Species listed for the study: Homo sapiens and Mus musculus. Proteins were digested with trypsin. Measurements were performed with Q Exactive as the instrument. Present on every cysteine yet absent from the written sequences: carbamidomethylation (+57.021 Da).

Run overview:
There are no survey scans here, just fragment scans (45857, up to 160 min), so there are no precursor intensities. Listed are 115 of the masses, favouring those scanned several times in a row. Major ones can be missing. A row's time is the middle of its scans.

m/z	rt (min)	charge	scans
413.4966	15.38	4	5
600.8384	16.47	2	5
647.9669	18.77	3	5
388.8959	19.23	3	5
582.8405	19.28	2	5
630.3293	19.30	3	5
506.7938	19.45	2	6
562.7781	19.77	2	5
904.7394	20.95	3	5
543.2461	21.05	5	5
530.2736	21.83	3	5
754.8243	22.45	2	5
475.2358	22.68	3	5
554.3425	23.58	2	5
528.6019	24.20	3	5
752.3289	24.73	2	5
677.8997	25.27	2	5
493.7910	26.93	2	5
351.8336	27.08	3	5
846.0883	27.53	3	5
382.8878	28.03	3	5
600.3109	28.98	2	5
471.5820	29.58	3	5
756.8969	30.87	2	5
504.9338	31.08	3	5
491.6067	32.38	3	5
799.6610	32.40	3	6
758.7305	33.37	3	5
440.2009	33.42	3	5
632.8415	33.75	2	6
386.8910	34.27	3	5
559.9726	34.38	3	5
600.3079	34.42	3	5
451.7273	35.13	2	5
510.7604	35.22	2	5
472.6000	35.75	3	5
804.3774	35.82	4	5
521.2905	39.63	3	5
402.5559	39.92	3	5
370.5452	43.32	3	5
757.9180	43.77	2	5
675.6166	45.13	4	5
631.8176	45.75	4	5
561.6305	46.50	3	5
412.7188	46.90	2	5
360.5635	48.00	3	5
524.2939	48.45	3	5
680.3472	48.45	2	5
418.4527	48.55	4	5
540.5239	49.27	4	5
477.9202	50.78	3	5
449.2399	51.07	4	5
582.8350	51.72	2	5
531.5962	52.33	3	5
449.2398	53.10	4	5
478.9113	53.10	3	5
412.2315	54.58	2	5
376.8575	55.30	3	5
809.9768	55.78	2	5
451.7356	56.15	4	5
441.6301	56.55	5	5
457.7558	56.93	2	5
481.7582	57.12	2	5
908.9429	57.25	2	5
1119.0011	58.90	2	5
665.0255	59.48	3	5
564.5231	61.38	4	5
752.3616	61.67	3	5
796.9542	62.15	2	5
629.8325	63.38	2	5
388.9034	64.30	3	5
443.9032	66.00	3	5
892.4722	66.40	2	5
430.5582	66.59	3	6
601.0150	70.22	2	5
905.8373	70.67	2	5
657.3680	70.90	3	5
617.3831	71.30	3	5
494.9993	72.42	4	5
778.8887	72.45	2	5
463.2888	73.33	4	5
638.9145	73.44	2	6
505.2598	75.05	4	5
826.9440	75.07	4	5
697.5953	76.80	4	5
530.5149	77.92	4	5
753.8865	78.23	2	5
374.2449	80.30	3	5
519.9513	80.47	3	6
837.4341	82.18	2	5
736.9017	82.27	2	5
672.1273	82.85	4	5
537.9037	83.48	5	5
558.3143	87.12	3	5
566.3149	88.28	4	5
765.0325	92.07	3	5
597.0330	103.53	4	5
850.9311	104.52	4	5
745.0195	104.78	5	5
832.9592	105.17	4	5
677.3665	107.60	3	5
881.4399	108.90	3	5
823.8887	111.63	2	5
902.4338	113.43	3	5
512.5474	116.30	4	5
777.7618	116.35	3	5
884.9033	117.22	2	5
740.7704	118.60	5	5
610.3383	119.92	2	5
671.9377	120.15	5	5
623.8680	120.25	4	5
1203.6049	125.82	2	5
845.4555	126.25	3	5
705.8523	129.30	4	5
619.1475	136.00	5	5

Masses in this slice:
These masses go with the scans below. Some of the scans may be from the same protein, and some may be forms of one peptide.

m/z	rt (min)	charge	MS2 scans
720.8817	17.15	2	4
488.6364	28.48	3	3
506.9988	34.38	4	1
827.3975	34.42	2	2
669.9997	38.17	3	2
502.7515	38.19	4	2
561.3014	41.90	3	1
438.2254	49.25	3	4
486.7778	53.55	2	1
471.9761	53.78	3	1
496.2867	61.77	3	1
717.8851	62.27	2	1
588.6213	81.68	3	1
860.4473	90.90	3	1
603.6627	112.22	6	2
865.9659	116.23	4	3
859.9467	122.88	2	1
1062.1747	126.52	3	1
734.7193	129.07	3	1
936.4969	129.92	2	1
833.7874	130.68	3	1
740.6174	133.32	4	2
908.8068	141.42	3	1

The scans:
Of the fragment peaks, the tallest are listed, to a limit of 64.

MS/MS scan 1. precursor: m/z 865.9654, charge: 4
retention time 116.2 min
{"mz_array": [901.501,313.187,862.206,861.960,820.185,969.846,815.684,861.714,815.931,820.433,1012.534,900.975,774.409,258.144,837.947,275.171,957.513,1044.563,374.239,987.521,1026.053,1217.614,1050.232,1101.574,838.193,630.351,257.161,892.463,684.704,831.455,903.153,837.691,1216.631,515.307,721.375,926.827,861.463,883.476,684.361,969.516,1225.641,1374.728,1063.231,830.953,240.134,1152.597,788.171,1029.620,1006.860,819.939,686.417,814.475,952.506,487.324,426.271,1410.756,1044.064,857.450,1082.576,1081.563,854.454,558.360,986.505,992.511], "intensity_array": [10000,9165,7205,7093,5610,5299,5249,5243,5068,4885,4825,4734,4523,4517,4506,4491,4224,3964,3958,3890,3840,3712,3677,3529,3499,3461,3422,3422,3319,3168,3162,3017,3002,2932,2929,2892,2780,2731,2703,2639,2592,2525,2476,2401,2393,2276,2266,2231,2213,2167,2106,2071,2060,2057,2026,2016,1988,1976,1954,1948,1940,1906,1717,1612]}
Explained peaks: 275.171 [y2], 374.239 [y3], 487.324 [y4], 558.360 [y5], 686.417 [y6], 814.475 [y7], 901.501 [y8], 1029.620 [y9], 515.307 [y9++], 630.351 [y11++], 1374.728 [y12], 900.975 [y16++], 957.513 [y17++], 1026.053 [y18++], 1225.641 [y22++], 969.516 [y26+++], 1012.534 [y27+++], 1050.232 [y28+++], 819.939 [y29++++], 837.691 [y30++++], 313.187 [b3], 426.271 [b4], 684.361 [b6], 883.476 [b8], 1082.576 [b10], 1410.756 [b13], 774.409 [b14++], 830.953 [b15++], 987.521 [b18++], 1044.064 [b19++], 1101.574 [b20++], 1216.631 [b22++], 257.161 [y2-H2O], 258.144 [y2-NH3], 892.463 [y16-NH3++], 1081.563 [y19-NH3++], 1152.597 [b11-NH3], 861.463 [p-H2O++++], 861.714 [p-NH3++++], 820.185 [y29++++ 13C], 820.433 [y29++++ 13C2], 831.455 [b15++ 13C], 837.947 [y30++++ 13C], 838.193 [y30++++ 13C2], 861.960 [p-NH3++++ 13C], 862.206 [p-NH3++++ 13C2], 969.846 [y26+++ 13C], 1044.563 [b19++ 13C]
Call: LAQLEEAKQASIQHIQNAIDTEKSQQALVQK
Estimated confidence: confident, 99%
Protein: ATP synthase peripheral stalk subunit b, mitochondrial (ATP5PB, P24539)

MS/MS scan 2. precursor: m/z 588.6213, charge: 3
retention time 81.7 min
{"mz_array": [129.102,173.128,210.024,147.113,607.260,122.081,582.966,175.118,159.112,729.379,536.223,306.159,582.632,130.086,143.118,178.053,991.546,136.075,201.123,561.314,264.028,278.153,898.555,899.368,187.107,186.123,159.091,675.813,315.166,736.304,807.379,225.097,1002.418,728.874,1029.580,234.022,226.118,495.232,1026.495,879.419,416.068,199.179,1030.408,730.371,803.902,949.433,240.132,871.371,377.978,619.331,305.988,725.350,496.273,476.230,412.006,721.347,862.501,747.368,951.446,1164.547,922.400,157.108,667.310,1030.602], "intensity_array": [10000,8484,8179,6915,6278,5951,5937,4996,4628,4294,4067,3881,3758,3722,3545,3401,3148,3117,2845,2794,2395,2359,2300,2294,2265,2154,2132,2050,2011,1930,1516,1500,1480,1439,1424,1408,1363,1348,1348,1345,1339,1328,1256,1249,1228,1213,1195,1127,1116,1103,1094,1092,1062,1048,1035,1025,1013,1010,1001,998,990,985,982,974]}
Explained peaks: 175.118 [y1], 225.097 [y3++], 536.223 [y4], 607.260 [y5], 807.379 [y7], 922.400 [y8], 1164.547 [y10], 675.813 [y11++], 725.350 [y12++], 201.123 [b2], 315.166 [b3], 157.108 [y1-H2O], 1026.495 [b9-H2O], 173.128 [a2], 159.091 [imm W]
Call: SLNVWNKDSIASNCR
Estimated confidence: confident, 99%
Protein: Mitochondrial protein C2orf69 (C2orf69, Q8N8R5)

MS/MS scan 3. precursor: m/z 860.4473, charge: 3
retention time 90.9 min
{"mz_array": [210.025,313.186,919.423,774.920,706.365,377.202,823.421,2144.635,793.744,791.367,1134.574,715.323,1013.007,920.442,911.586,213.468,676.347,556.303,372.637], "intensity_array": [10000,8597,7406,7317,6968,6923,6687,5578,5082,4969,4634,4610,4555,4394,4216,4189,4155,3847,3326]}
Explained peaks: 377.202 [y3], 676.347 [y6], 791.367 [y7], 919.423 [y8], 1013.007 [y18++], 313.186 [b3]
Call: LAQLEEAKQASIQHIQN[Deamidated]AIDTEK
Estimated confidence: fairly confident, 90%
Protein: ATP synthase peripheral stalk subunit b, mitochondrial (ATP5PB, P24539)

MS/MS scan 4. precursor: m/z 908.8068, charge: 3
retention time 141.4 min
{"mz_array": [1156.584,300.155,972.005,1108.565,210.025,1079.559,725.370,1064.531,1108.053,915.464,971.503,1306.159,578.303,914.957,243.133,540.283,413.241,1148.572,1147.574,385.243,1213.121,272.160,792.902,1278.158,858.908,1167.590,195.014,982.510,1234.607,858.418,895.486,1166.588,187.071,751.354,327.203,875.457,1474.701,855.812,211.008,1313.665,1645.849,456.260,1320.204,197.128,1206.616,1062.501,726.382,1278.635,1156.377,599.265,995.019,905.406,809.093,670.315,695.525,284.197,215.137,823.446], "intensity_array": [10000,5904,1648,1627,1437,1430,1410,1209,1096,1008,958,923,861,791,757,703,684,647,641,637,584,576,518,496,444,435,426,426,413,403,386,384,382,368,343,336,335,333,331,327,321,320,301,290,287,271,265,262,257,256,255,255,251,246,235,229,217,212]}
Explained peaks: 578.303 [y5], 725.370 [y6], 895.486 [y8], 982.510 [y9], 1079.559 [y10], 540.283 [y10++], 1166.588 [y11], 1313.665 [y12], 792.902 [y14++], 858.418 [y15++], 914.957 [y16++], 971.503 [y17++], 1064.531 [y18++], 1108.053 [y19++], 1156.584 [y20++], 1213.121 [y21++], 1306.159 [y23++], 300.155 [b3], 413.241 [b4], 1645.849 [b14], 915.464 [b16++], 1148.572 [y11-H2O], 1147.574 [y20-H2O++], 272.160 [a3], 385.243 [a4], 187.071 [int GE], 215.137 [int EL-CO], 243.133 [int EL], 972.005 [y17++ 13C], 1108.565 [y19++ 13C], 1167.590 [y11 13C]
Call: LGELPSWILMRDFSPSGIFGAFQR
Estimated confidence: confident, 99%
Protein: ATP synthase F(0) complex subunit f, mitochondrial (ATP5MF, P56134)

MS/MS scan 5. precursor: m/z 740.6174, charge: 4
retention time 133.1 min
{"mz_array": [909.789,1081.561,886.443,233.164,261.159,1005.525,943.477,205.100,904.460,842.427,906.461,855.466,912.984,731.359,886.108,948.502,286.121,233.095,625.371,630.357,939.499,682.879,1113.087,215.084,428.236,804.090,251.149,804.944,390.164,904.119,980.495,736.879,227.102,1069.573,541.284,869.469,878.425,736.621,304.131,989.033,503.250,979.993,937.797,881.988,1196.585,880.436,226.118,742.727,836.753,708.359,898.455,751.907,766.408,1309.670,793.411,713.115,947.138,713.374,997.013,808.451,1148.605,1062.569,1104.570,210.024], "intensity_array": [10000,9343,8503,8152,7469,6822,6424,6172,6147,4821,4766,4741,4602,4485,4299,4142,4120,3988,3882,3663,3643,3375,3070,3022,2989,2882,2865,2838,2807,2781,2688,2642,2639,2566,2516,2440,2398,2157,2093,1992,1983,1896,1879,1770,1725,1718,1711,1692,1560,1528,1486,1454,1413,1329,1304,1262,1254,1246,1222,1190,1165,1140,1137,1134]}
Explained peaks: 625.371 [y10++], 682.879 [y11++], 804.944 [y13++], 869.469 [y14++], 912.984 [y15++], 948.502 [y16++], 1005.525 [y17++], 1069.573 [y18++], 1113.087 [y19++], 1148.605 [y20++], 804.090 [y21+++], 842.427 [y22+++], 886.108 [y23+++], 909.789 [y24+++], 943.477 [y25+++], 233.095 [b2], 304.131 [b3], 904.460 [y15-NH3++], 939.499 [y16-H2O++], 997.013 [y17-NH3++], 1104.570 [y19-NH3++], 215.084 [b2-H2O], 286.121 [b3-H2O], 205.100 [a2], 886.443 [y23+++ 13C]
Call: MTAMDNASKNASEMIDKLTLTFNRTR
Estimated confidence: confident, 99%
Protein: ATP synthase F(1) complex subunit gamma, mitochondrial (ATP5F1C, P36542)
Probable second peptide in the scan: FLFPEYILDPEPQPTREK, charge 3, m/z 740.38; its peaks: 261.159 [b2], 630.357 [y5], 855.466 [y7], 1081.561 [y9], 1196.585 [y10], 1309.670 [y11]

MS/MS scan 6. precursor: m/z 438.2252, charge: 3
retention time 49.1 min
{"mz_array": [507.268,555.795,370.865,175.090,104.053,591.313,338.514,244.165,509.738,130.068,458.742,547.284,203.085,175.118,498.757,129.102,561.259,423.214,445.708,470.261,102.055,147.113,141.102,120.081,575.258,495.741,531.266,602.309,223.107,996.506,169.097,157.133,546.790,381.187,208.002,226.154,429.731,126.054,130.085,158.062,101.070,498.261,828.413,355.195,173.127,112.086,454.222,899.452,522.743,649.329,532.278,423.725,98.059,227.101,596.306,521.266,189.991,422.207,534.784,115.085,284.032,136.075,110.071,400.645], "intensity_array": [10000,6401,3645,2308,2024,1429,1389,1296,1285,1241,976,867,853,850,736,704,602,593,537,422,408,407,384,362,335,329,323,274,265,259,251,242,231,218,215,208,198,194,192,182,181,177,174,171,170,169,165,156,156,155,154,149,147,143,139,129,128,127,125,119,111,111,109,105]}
Explained peaks: 175.118 [y1], 531.266 [y4], 602.309 [y5], 458.742 [y8++], 507.268 [y9++], 338.514 [y9+++], 555.795 [y10++], 370.865 [y10+++], 591.313 [y11++], 203.085 [b2], 828.413 [y7-NH3], 899.452 [y8-NH3], 996.506 [y9-NH3], 498.261 [y9-H2O++], 498.757 [y9-NH3++], 546.790 [y10-H2O++], 547.284 [y10-NH3++], 495.741 [b10-NH3++], 561.259 [b11-NH3++], 175.090 [a2], 141.102 [int AP-CO], 169.097 [int AP], 101.070 [imm Q], 104.053 [imm M], 112.086 [imm R-NH3]
Call: MAPPASRAPQMR
Estimated confidence: confident, 99%
Protein: Coiled-coil-helix-coiled-coil-helix domain-containing protein 2 (CHCHD2, Q9Y6H1) (or a close relative)

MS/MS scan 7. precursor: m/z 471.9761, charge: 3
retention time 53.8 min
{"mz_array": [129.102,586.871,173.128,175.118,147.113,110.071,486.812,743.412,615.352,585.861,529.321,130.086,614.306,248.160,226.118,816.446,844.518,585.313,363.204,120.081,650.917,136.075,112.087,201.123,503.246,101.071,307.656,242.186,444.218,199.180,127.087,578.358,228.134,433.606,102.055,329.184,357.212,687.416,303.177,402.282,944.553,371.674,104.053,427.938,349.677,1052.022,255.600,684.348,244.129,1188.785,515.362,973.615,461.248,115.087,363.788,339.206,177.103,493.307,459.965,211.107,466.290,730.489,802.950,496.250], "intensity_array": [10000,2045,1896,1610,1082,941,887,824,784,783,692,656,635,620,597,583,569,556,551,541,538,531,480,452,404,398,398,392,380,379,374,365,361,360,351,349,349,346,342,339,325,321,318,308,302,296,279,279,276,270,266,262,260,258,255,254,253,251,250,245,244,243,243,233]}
Explained peaks: 147.113 [y1], 248.160 [y2], 844.518 [y7], 486.812 [y8++], 586.871 [y10++], 650.917 [y11++], 242.186 [b2], 129.102 [y1-H2O], 130.086 [y1-NH3], 578.358 [y10-NH3++], 101.071 [imm Q]
Call: LKSIKNIQKITK
Estimated confidence: confident, 99%
Protein: ATP synthase F(1) complex subunit gamma, mitochondrial (ATP5F1C, P36542)

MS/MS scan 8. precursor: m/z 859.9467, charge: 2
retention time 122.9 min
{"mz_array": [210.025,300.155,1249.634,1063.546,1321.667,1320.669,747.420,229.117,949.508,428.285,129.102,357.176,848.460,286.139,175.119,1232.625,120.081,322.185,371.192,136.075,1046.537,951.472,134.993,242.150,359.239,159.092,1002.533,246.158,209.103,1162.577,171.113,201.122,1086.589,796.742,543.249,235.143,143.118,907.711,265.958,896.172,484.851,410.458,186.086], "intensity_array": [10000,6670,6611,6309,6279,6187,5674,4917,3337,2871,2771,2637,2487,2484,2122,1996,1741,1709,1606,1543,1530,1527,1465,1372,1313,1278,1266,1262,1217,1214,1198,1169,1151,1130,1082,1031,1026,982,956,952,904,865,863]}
Explained peaks: 175.119 [y1], 246.158 [y2], 359.239 [y3], 747.420 [y6], 848.460 [y7], 949.508 [y8], 1063.546 [y9], 1249.634 [y10], 1320.669 [y11], 229.117 [b2], 300.155 [b3], 1046.537 [y9-NH3], 201.122 [a2], 143.118 [int AV-CO], 171.113 [int AV], 242.150 [int QL], 286.139 [int DAV], 357.176 [int DAVA], 136.075 [imm Y], 159.092 [imm W], 1321.667 [y11 13C]
Call: IDAVAWNTTPYQLAR
Estimated confidence: confident, 99%
Protein: Threonine--tRNA ligase, mitochondrial (TARS2, Q9BW92)

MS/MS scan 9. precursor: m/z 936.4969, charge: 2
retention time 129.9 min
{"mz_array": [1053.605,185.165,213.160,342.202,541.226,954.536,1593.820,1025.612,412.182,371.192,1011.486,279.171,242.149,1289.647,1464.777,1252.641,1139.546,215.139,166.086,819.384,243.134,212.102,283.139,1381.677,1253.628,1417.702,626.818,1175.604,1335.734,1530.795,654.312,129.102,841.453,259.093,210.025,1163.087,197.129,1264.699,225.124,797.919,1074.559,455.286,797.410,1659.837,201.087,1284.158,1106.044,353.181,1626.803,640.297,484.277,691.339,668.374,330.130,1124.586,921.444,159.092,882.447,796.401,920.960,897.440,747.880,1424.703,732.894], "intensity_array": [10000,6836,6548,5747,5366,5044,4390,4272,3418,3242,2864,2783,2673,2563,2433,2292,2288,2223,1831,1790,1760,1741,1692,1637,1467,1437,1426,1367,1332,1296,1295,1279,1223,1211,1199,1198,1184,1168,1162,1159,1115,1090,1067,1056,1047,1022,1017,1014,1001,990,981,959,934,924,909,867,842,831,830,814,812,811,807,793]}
Explained peaks: 166.086 [y1], 279.171 [y2], 819.384 [y7], 1074.559 [y9], 1175.604 [y10], 1289.647 [y11], 1417.702 [y12], 1530.795 [y13], 1659.837 [y14], 213.160 [b2], 342.202 [b3], 455.286 [b4], 954.536 [b8], 1053.605 [b9], 1264.699 [b11], 1335.734 [b12], 668.374 [b12++], 1464.777 [b13], 732.894 [b13++], 1593.820 [b14], 797.410 [b14++], 185.165 [a2], 1025.612 [a9], 197.129 [int VP], 201.087 [int AE], 212.102 [int PN], 215.139 [int EL-CO], 225.124 [int EL-H2O], 243.134 [int EL], 259.093 [int EE], 283.139 [int PNA], 330.130 [int AEE], 412.182 [int PNAE], 541.226 [int PNAEE], 654.312 [int PNAEEI], 797.919 [b14++ 13C]
Call: LVELQNTRVPNAEEIF
Estimated confidence: confident, 99%
Protein: Threonine--tRNA ligase, mitochondrial (TARS2, Q9BW92)
Probable second peptide in the scan: IQEIIEQLDVTTSEYEKEKLNER, charge 3, m/z 936.48; its peaks: 242.149 [b2], 371.192 [b3], 484.277 [b4], 1424.703 [y11], 1626.803 [y13]

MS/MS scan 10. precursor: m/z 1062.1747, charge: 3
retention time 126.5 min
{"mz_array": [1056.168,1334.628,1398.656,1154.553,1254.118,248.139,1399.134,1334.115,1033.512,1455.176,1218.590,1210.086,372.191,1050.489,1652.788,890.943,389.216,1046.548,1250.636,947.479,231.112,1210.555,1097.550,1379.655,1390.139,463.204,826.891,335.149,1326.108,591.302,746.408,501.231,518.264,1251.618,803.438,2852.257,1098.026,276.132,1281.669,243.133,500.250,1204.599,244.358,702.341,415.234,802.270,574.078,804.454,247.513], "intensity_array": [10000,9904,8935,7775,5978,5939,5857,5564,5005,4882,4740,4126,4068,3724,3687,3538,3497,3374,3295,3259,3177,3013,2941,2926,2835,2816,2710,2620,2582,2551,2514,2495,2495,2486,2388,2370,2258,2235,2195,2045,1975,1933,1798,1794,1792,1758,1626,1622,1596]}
Explained peaks: 335.149 [y2], 463.204 [y3], 591.302 [y4], 1046.548 [y8], 1250.636 [y10], 1379.655 [y11], 1652.788 [y13], 826.891 [y13++], 890.943 [y14++], 947.479 [y15++], 1033.512 [y17++], 1097.550 [y18++], 1154.553 [y19++], 1218.590 [y20++], 1254.118 [y21++], 1334.115 [y22++], 1398.656 [y23++], 1455.176 [y24++], 276.132 [b2], 389.216 [b3], 518.264 [b4], 1210.086 [y20-NH3++], 1390.139 [y23-NH3++], 372.191 [b3-NH3], 500.250 [b4-H2O], 501.231 [b4-NH3], 248.139 [a2], 1056.168 [p-H2O+++], 243.133 [int LE], 1334.628 [y22++ 13C]
Call: QFLECAQNQGDIKLCEGFNEVLKQCR
Estimated confidence: confident, 99%
Protein: Coiled-coil-helix-coiled-coil-helix domain-containing protein 2 (CHCHD2, Q9Y6H1)

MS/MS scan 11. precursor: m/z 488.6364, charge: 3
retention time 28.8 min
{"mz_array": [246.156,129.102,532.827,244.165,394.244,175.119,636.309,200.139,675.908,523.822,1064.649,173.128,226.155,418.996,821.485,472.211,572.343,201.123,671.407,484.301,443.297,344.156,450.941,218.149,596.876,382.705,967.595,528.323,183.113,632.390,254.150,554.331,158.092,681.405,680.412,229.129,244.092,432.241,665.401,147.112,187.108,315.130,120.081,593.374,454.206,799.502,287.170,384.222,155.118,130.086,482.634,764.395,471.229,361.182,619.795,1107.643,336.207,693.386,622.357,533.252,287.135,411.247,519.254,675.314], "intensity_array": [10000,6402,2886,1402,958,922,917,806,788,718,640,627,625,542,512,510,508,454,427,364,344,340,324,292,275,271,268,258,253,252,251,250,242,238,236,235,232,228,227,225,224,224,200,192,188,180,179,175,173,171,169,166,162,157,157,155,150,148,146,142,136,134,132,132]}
Explained peaks: 147.112 [y1], 244.165 [y2], 443.297 [y4], 572.343 [y5], 671.407 [y6], 336.207 [y6++], 799.502 [y7], 967.595 [y9], 484.301 [y9++], 1064.649 [y10], 532.827 [y10++], 596.876 [y11++], 632.390 [y12++], 675.908 [y13++], 450.941 [y13+++], 201.123 [b2], 665.401 [b7], 129.102 [y1-H2O], 130.086 [y1-NH3], 226.155 [y2-H2O], 554.331 [y5-H2O], 523.822 [y10-H2O++], 183.113 [b2-H2O], 254.150 [b3-H2O], 173.128 [a2], 482.634 [p-H2O+++], 287.170 [int SAK], 384.222 [int SAKP], 394.244 [int AKPP], 622.357 [int PPAKVE]
Call: LSAKPPAKVEAKPK
Estimated confidence: confident, 99%
Protein: Non-histone chromosomal protein HMG-14 (HMGN1, P05114)

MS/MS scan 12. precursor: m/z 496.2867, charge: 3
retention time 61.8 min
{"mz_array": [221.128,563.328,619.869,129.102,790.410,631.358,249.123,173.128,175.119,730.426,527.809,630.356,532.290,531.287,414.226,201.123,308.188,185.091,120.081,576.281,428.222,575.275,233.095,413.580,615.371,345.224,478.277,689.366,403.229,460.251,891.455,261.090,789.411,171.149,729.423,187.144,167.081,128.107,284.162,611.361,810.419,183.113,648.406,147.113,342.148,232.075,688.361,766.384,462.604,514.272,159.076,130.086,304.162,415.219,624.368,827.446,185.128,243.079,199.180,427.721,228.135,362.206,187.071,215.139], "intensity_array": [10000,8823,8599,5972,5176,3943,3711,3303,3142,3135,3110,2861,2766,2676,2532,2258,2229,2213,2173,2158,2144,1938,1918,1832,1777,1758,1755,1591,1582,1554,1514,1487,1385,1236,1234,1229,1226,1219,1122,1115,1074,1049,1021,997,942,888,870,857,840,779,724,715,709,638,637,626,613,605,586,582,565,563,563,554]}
Explained peaks: 175.119 [y1], 615.371 [y5], 308.188 [y5++], 827.446 [y7], 414.226 [y7++], 478.277 [y8++], 527.809 [y9++], 563.328 [y10++], 619.869 [y11++], 413.580 [y11+++], 462.604 [y12+++], 249.123 [b2], 362.206 [b3], 810.419 [y7-NH3], 611.361 [y11-NH3++], 221.128 [a2], 120.081 [imm F]
Call: TFLAVKPDGVQRR
Estimated confidence: confident, 99%
Protein: Nucleoside diphosphate kinase 3 (NME3, Q13232)

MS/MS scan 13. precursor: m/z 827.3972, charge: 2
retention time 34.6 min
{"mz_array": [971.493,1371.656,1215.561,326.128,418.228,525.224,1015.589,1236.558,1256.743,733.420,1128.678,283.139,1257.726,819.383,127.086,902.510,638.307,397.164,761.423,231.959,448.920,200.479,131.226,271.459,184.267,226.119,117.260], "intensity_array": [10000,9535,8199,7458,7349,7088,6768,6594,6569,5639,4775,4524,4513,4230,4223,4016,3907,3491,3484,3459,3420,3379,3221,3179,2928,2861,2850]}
Explained peaks: 418.228 [y4], 971.493 [y9], 1215.561 [y11], 1371.656 [y13], 283.139 [b3], 1236.558 [b12], 127.086 [a2]
Call: GPQGVEDGDRPQPSSK
Estimated confidence: fairly confident, 90%
Protein: Corrinoid adenosyltransferase MMAB (MMAB, Q96EY8)
Probable second peptide in the scan: MGHAGAIIAGGKGGAKEK, charge 2, m/z 826.95; its peaks: 326.128 [b3], 397.164 [b4], 525.224 [b6], 638.307 [b7], 902.510 [y10], 1015.589 [y11], 1128.678 [y12]

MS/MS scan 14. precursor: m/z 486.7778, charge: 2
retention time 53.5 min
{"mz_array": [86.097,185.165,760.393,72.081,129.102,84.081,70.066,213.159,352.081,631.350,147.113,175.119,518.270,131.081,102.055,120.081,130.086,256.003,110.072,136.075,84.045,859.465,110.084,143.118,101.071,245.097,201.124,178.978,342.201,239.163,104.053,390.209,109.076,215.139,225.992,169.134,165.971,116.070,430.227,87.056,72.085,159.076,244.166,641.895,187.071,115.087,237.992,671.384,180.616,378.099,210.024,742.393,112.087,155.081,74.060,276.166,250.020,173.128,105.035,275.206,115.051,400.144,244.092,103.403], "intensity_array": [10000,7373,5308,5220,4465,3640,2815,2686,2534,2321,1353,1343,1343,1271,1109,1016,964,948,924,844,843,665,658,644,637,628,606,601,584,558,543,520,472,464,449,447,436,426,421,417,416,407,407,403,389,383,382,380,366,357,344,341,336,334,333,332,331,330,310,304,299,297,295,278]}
Compared with scan 9, this peptide measures about 899.44 Da lighter. Recurring here: that scan's b2 and b3. Shifted by that mass: that scan's y9 to 175.119 (y1 here), y10 to 276.166 (y2 here), y11 to 390.209 (y3 here), y12 to 518.270 (y4 here), y13 to 631.350 (y5 here).
Explained peaks: 175.119 [y1], 276.166 [y2], 390.209 [y3], 518.270 [y4], 631.350 [y5], 760.393 [y6], 859.465 [y7], 213.159 [b2], 342.201 [b3], 185.165 [a2], 72.081 [imm V], 74.060 [imm T], 84.045 [imm E-H2O], 86.097 [imm L/I], 87.056 [imm N], 101.071 [imm Q], 102.055 [imm E], 112.087 [imm R-NH3]
Call: LVELQNTR
Estimated confidence: confident, 99%
Protein: Threonine--tRNA ligase, mitochondrial (TARS2, Q9BW92)

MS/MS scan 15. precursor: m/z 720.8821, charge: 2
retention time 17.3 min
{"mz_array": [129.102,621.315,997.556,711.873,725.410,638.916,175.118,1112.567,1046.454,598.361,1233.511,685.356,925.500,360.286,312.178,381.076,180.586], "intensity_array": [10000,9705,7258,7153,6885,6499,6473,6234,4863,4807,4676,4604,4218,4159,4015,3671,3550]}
Explained peaks: 175.118 [y1], 312.178 [y2], 725.410 [y6], 997.556 [y9], 1112.567 [y10], 621.315 [y11++], 685.356 [y12++], 711.873 [p-H2O++]
Call: AKEDGSKQVSVHR
Estimated confidence: confident, 99%
Protein: Mitochondrial import inner membrane translocase subunit Tim21 (TIMM21, Q9BVV7)

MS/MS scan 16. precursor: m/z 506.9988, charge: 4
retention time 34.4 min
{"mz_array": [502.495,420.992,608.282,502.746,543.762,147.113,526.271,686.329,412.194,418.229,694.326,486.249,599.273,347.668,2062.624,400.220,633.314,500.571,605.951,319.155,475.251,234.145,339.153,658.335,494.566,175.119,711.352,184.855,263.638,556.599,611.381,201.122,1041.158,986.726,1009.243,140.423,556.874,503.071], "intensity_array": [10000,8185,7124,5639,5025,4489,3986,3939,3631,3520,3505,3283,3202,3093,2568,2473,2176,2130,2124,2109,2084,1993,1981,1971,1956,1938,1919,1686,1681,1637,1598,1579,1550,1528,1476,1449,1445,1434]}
Explained peaks: 147.113 [y1], 234.145 [y2], 418.229 [y4], 400.220 [y7++], 486.249 [y9++], 543.762 [y10++], 608.282 [y11++], 686.329 [y13++], 500.571 [y14+++], 526.271 [b5], 263.638 [b5++], 711.352 [b7], 599.273 [y11-H2O++], 412.194 [b4-NH3], 319.155 [b6-NH3++], 694.326 [b7-NH3], 347.668 [b7-NH3++], 502.495 [p-H2O++++], 502.746 [p-NH3++++]
Call: QSRGPQGVEDGDRPQPSSK
Estimated confidence: confident, 99%
Protein: Corrinoid adenosyltransferase MMAB (MMAB, Q96EY8)

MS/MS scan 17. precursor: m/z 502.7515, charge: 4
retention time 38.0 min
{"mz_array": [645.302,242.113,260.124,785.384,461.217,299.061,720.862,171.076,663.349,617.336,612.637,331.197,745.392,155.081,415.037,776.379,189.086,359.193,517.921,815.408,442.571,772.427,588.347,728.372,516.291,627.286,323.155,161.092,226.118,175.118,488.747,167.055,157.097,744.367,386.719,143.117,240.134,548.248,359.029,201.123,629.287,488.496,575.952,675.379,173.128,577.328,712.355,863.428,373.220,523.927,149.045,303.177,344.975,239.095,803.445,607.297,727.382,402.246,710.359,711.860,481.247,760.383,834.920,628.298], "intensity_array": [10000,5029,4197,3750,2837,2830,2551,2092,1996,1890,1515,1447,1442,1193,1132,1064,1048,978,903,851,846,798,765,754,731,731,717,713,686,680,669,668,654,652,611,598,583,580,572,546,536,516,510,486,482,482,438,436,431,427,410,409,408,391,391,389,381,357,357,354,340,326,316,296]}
Explained peaks: 175.118 [y1], 373.220 [y3], 588.347 [y5], 675.379 [y6], 772.427 [y7], 386.719 [y7++], 577.328 [y10++], 663.349 [y12++], 442.571 [y12+++], 720.862 [y13++], 785.384 [y14++], 523.927 [y14+++], 834.920 [y15++], 863.428 [y16++], 575.952 [y16+++], 488.496 [y18++++], 155.081 [b2], 711.860 [y13-H2O++], 712.355 [y13-NH3++], 776.379 [y14-H2O++], 488.747 [y18++++ 13C]
Call: GPQGVEDGDRPQPSSKTPR
Estimated confidence: confident, 99%
Protein: Corrinoid adenosyltransferase MMAB (MMAB, Q96EY8)
Probable second peptide in the scan: TSAVPSPCGK, charge 2, m/z 502.25; its peaks: 189.086 [b2], 260.124 [b3], 359.193 [b4], 461.217 [y4], 548.248 [y5], 645.302 [y6], 744.367 [y7], 815.408 [y8]

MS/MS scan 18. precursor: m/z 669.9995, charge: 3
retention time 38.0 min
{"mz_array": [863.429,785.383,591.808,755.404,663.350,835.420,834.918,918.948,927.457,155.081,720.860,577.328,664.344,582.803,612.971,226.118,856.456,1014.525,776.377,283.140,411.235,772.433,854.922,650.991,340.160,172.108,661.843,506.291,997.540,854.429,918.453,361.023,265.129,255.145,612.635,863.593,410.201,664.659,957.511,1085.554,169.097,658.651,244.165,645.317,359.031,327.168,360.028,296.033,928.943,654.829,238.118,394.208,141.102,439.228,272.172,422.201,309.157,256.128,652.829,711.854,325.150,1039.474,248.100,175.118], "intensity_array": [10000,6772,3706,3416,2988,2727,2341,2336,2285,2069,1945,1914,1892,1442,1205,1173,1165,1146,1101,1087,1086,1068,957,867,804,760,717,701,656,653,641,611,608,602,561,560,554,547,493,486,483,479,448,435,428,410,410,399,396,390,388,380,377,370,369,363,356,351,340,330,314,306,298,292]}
The same neutral mass as scan 17, at another charge and at about the same time. Shared peaks include scan 17's y1, y7, y10++, y12++, y13++, y14++, y15++ and y16++.
Explained peaks: 175.118 [y1], 272.172 [y2], 772.433 [y7], 997.540 [y9], 577.328 [y10++], 663.350 [y12++], 720.860 [y13++], 785.383 [y14++], 834.918 [y15++], 863.429 [y16++], 927.457 [y17++], 650.991 [y18+++], 155.081 [b2], 283.140 [b3], 340.160 [b4], 439.228 [b5], 755.404 [y7-NH3], 654.829 [y12-NH3++], 711.854 [y13-H2O++], 776.377 [y14-H2O++], 854.429 [y16-H2O++], 854.922 [y16-NH3++], 918.453 [y17-H2O++], 918.948 [y17-NH3++], 265.129 [b3-H2O], 422.201 [b5-NH3], 255.145 [a3], 411.235 [a5], 226.118 [int PQ], 410.201 [int PQPS], 835.420 [y15++ 13C]
Call: GPQGVEDGDRPQPSSKTPR
Estimated confidence: confident, 99%
Protein: Corrinoid adenosyltransferase MMAB (MMAB, Q96EY8)
Probable second peptide in the scan: GTPAGTTPGASQAPK, charge 2, m/z 670.84; its peaks: 244.165 [y2], 256.128 [b3], 327.168 [b4], 856.456 [y9], 1014.525 [y11], 1085.554 [y12]

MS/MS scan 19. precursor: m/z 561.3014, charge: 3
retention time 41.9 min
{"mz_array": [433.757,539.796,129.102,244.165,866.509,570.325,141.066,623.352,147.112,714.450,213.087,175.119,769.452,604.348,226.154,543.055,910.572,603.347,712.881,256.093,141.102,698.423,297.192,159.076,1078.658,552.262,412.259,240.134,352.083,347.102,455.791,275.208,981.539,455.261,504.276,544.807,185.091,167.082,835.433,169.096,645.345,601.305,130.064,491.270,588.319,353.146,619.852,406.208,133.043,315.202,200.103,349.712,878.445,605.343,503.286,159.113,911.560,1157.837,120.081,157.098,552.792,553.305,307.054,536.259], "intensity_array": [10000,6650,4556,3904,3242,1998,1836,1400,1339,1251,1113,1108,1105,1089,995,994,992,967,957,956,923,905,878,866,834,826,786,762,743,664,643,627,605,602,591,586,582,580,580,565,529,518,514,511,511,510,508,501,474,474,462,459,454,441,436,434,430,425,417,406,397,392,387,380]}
Explained peaks: 147.112 [y1], 275.208 [y2], 714.450 [y6], 910.572 [y8], 455.791 [y8++], 1078.658 [y10], 619.852 [y11++], 712.881 [y13++], 159.076 [b2], 129.102 [y1-H2O], 141.066 [b2-H2O], 240.134 [b3-H2O], 133.043 [imm C(cam)]
Call: ASVGECPAPVPVKDKK
Estimated confidence: fairly confident, 90%
Protein: ATP synthase F(0) complex subunit f, mitochondrial (ATP5MF, P56134)

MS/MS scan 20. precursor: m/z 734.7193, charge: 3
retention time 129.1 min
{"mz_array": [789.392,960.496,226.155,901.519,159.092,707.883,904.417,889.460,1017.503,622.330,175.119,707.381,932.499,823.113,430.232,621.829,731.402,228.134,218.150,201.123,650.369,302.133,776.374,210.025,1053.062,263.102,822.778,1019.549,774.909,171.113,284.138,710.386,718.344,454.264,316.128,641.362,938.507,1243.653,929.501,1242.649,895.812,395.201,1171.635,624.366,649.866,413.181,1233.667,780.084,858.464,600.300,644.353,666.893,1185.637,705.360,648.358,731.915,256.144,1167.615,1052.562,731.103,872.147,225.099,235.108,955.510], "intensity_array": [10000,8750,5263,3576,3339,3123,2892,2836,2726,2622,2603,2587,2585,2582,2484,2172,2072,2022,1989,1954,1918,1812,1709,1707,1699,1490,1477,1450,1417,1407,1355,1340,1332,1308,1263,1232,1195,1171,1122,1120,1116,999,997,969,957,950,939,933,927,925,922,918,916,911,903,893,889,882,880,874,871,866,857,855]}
Explained peaks: 175.119 [y1], 789.392 [y6], 395.201 [y6++], 904.417 [y7], 1017.503 [y8], 1242.649 [y10], 621.829 [y10++], 776.374 [b6], 889.460 [b7], 960.496 [b8], 1185.637 [b10], 649.866 [b11++], 707.381 [b12++], 932.499 [a8], 454.264 [int PKLD], 622.330 [y10++ 13C], 707.883 [b12++ 13C], 1243.653 [y10 13C]
Call: [Acetyl]-MFRIEGLAPKLDPEEMKR
Estimated confidence: fairly confident, 90%
Protein: Mitochondrial import receptor subunit TOM5 homolog (TOMM5, Q8N4H5)
Probable second peptide in the scan: FDLNSPWEAFPVYRQPPESLKLEAGDKKPDAK, charge 5, m/z 735.38; its peaks: 218.150 [y2], 263.102 [b2], 430.232 [y4], 858.464 [y8], 929.501 [y9], 1171.635 [y11]

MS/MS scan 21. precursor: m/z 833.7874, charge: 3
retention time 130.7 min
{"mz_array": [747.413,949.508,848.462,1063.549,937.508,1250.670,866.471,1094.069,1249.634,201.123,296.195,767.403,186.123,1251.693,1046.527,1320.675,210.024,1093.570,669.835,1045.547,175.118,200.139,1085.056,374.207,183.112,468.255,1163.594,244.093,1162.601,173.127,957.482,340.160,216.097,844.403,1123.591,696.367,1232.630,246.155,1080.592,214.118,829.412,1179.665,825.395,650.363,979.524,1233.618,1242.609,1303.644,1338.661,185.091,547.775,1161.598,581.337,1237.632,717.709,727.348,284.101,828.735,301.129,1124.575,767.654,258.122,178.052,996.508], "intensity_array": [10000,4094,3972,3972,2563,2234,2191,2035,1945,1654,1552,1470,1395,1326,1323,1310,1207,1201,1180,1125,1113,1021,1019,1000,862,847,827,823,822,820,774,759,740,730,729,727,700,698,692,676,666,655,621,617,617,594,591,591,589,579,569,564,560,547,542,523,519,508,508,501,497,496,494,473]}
Against scan 8, the neutral mass is about 780.46 Da heavier. The peaks in common include scan 8's y1, y2, y6, y7, y8, y9, y10 and y11.
Explained peaks: 175.118 [y1], 246.155 [y2], 650.363 [y5], 747.413 [y6], 374.207 [y6++], 848.462 [y7], 949.508 [y8], 1063.549 [y9], 1249.634 [y10], 1320.675 [y11], 1093.570 [y20++], 201.123 [b2], 1080.592 [b11], 1179.665 [b12], 1045.547 [y9-H2O], 1046.527 [y9-NH3], 1303.644 [y11-NH3], 1085.056 [y20-NH3++], 183.112 [b2-H2O], 296.195 [b3-H2O], 581.337 [b12-H2O++], 767.403 [b15-NH3++], 173.127 [a2], 216.097 [int NT], 258.122 [int AW], 301.129 [int WN], 340.160 [int PGGQ], 468.255 [int PGGQK], 1094.069 [y20++ 13C]
Call: ISLPGGQKIDAVAWNTTPYQLAR
Estimated confidence: confident, 99%
Protein: Threonine--tRNA ligase, mitochondrial (TARS2, Q9BW92)

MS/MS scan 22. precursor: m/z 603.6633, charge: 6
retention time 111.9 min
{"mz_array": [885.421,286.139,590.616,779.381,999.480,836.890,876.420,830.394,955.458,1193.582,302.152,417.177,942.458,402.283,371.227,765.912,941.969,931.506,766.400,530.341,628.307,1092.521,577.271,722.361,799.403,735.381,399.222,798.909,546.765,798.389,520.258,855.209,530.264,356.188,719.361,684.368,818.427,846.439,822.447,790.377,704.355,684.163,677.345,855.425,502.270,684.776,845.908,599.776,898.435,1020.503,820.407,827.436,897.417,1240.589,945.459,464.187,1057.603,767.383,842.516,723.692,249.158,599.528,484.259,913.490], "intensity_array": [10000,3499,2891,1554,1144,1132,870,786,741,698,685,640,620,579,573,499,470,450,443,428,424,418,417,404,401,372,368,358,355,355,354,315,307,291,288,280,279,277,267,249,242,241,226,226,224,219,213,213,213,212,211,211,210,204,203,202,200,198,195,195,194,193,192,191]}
Compared with scan 1, the neutral mass is about 156.10 Da heavier. Recurring here: scan 1's b6. Shifted by that mass: that scan's y3 to 530.341 (y4 here), y6 to 842.516 (y7 here), y8 to 1057.603 (y9 here).
Explained peaks: 530.341 [y4], 842.516 [y7], 1057.603 [y9], 765.912 [y13++], 822.447 [y14++], 684.368 [b6]
Call: LAQLEEAKQASIQHIQNAIDTEKSQQALVQKR
Estimated confidence: tentative, 60%
Protein: ATP synthase peripheral stalk subunit b, mitochondrial (ATP5PB, P24539), if the peptide is right
Probable second peptide in the scan: IMGLDLPDGGHLTHGYMSDVKR, charge 4, m/z 603.80; its peaks: 302.152 [b3], 402.283 [y3], 530.264 [b5], 735.381 [y6], 855.425 [b8], 898.435 [y7], 955.458 [y8], 1092.521 [y9]

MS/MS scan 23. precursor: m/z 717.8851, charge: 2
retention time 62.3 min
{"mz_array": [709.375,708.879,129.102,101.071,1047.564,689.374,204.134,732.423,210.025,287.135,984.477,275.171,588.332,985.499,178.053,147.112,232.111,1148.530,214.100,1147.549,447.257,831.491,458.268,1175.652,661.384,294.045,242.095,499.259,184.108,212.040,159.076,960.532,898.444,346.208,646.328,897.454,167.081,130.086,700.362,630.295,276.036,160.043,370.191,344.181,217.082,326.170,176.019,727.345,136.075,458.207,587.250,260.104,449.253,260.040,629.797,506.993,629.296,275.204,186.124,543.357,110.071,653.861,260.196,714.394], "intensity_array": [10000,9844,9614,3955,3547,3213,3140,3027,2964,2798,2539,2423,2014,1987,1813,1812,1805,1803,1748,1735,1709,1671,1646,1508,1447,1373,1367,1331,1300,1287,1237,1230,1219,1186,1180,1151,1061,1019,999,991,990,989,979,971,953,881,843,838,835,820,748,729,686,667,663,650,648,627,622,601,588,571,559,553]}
Explained peaks: 147.112 [y1], 204.134 [y2], 275.171 [y3], 346.208 [y4], 447.257 [y5], 661.384 [y7], 732.423 [y8], 831.491 [y9], 960.532 [y10], 1047.564 [y11], 1175.652 [y12], 588.332 [y12++], 653.861 [y13++], 260.104 [b2], 129.102 [y1-H2O], 130.086 [y1-NH3], 186.124 [y2-H2O], 242.095 [b2-H2O], 370.191 [b3-H2O], 458.207 [b4-NH3], 587.250 [b5-NH3], 101.071 [a1], 232.111 [a2], 708.879 [p-H2O++], 709.375 [p-NH3++], 217.082 [int SE]
Call: QMKSEVATLTAAGK
Estimated confidence: confident, 99%
Protein: ATP synthase F(1) complex subunit gamma, mitochondrial (ATP5F1C, P36542)

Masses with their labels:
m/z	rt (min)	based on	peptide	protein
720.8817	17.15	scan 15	AKEDGSKQVSVHR	TIMM21
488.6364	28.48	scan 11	LSAKPPAKVEAKPK	HMGN1
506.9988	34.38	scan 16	QSRGPQGVEDGDRPQPSSK	MMAB
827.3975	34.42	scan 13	GPQGVEDGDRPQPSSK	MMAB
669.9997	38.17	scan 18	GPQGVEDGDRPQPSSKTPR	MMAB
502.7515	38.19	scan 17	GPQGVEDGDRPQPSSKTPR	MMAB
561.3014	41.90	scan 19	ASVGECPAPVPVKDKK	ATP5MF
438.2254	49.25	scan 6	MAPPASRAPQMR	CHCHD2 (or a close relative)
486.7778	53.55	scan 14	LVELQNTR	TARS2
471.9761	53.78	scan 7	LKSIKNIQKITK	ATP5F1C
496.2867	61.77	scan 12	TFLAVKPDGVQRR	NME3
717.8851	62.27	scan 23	QMKSEVATLTAAGK	ATP5F1C
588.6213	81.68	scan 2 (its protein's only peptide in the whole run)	SLNVWNKDSIASNCR	C2orf69 (rests on one peptide)
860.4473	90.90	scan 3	LAQLEEAKQASIQHIQN[Deamidated]AIDTEK	ATP5PB
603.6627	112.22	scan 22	LAQLEEAKQASIQHIQNAIDTEKSQQALVQKR (uncertain)	ATP5PB, if the peptide is right
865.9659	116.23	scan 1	LAQLEEAKQASIQHIQNAIDTEKSQQALVQK	ATP5PB
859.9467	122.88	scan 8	IDAVAWNTTPYQLAR	TARS2
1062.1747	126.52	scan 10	QFLECAQNQGDIKLCEGFNEVLKQCR	CHCHD2
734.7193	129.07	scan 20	[Acetyl]-MFRIEGLAPKLDPEEMKR	TOMM5
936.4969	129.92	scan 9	LVELQNTRVPNAEEIF	TARS2
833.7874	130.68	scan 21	ISLPGGQKIDAVAWNTTPYQLAR	TARS2
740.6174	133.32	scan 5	MTAMDNASKNASEMIDKLTLTFNRTR	ATP5F1C
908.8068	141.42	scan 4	LGELPSWILMRDFSPSGIFGAFQR	ATP5MF

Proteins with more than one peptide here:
- Scans 1 and 3: 2 peptides of ATP synthase peripheral stalk subunit b, mitochondrial (ATP5PB, P24539). These scans cover residues 132-162 of its 256 residues. Scan 22 may belong here too.
- Scans 4 and 19: 2 peptides of ATP synthase F(0) complex subunit f, mitochondrial (ATP5MF, P56134). These scans cover residues 2-17 and 23-46 of its 94 residues.
- Scans 5, 7 and 23: 3 peptides of ATP synthase F(1) complex subunit gamma, mitochondrial (ATP5F1C, P36542). These scans cover residues 35-46, 113-126 and 254-279 of its 298 residues.
- Scans 6 and 10: 2 peptides of Coiled-coil-helix-coiled-coil-helix domain-containing protein 2 (CHCHD2, Q9Y6H1). These scans cover residues 12-23 and 120-145 of its 151 residues. 1 of the peptides could also come from a close relative.
- Scans 8, 9, 14 and 21: 4 peptides of Threonine--tRNA ligase, mitochondrial (TARS2, Q9BW92). These scans cover residues 63-85 and 703-718 of its 718 residues.
- Scans 13, 16, 17 and 18: 3 peptides of Corrinoid adenosyltransferase MMAB (MMAB, Q96EY8). These scans cover residues 33-54 of its 250 residues.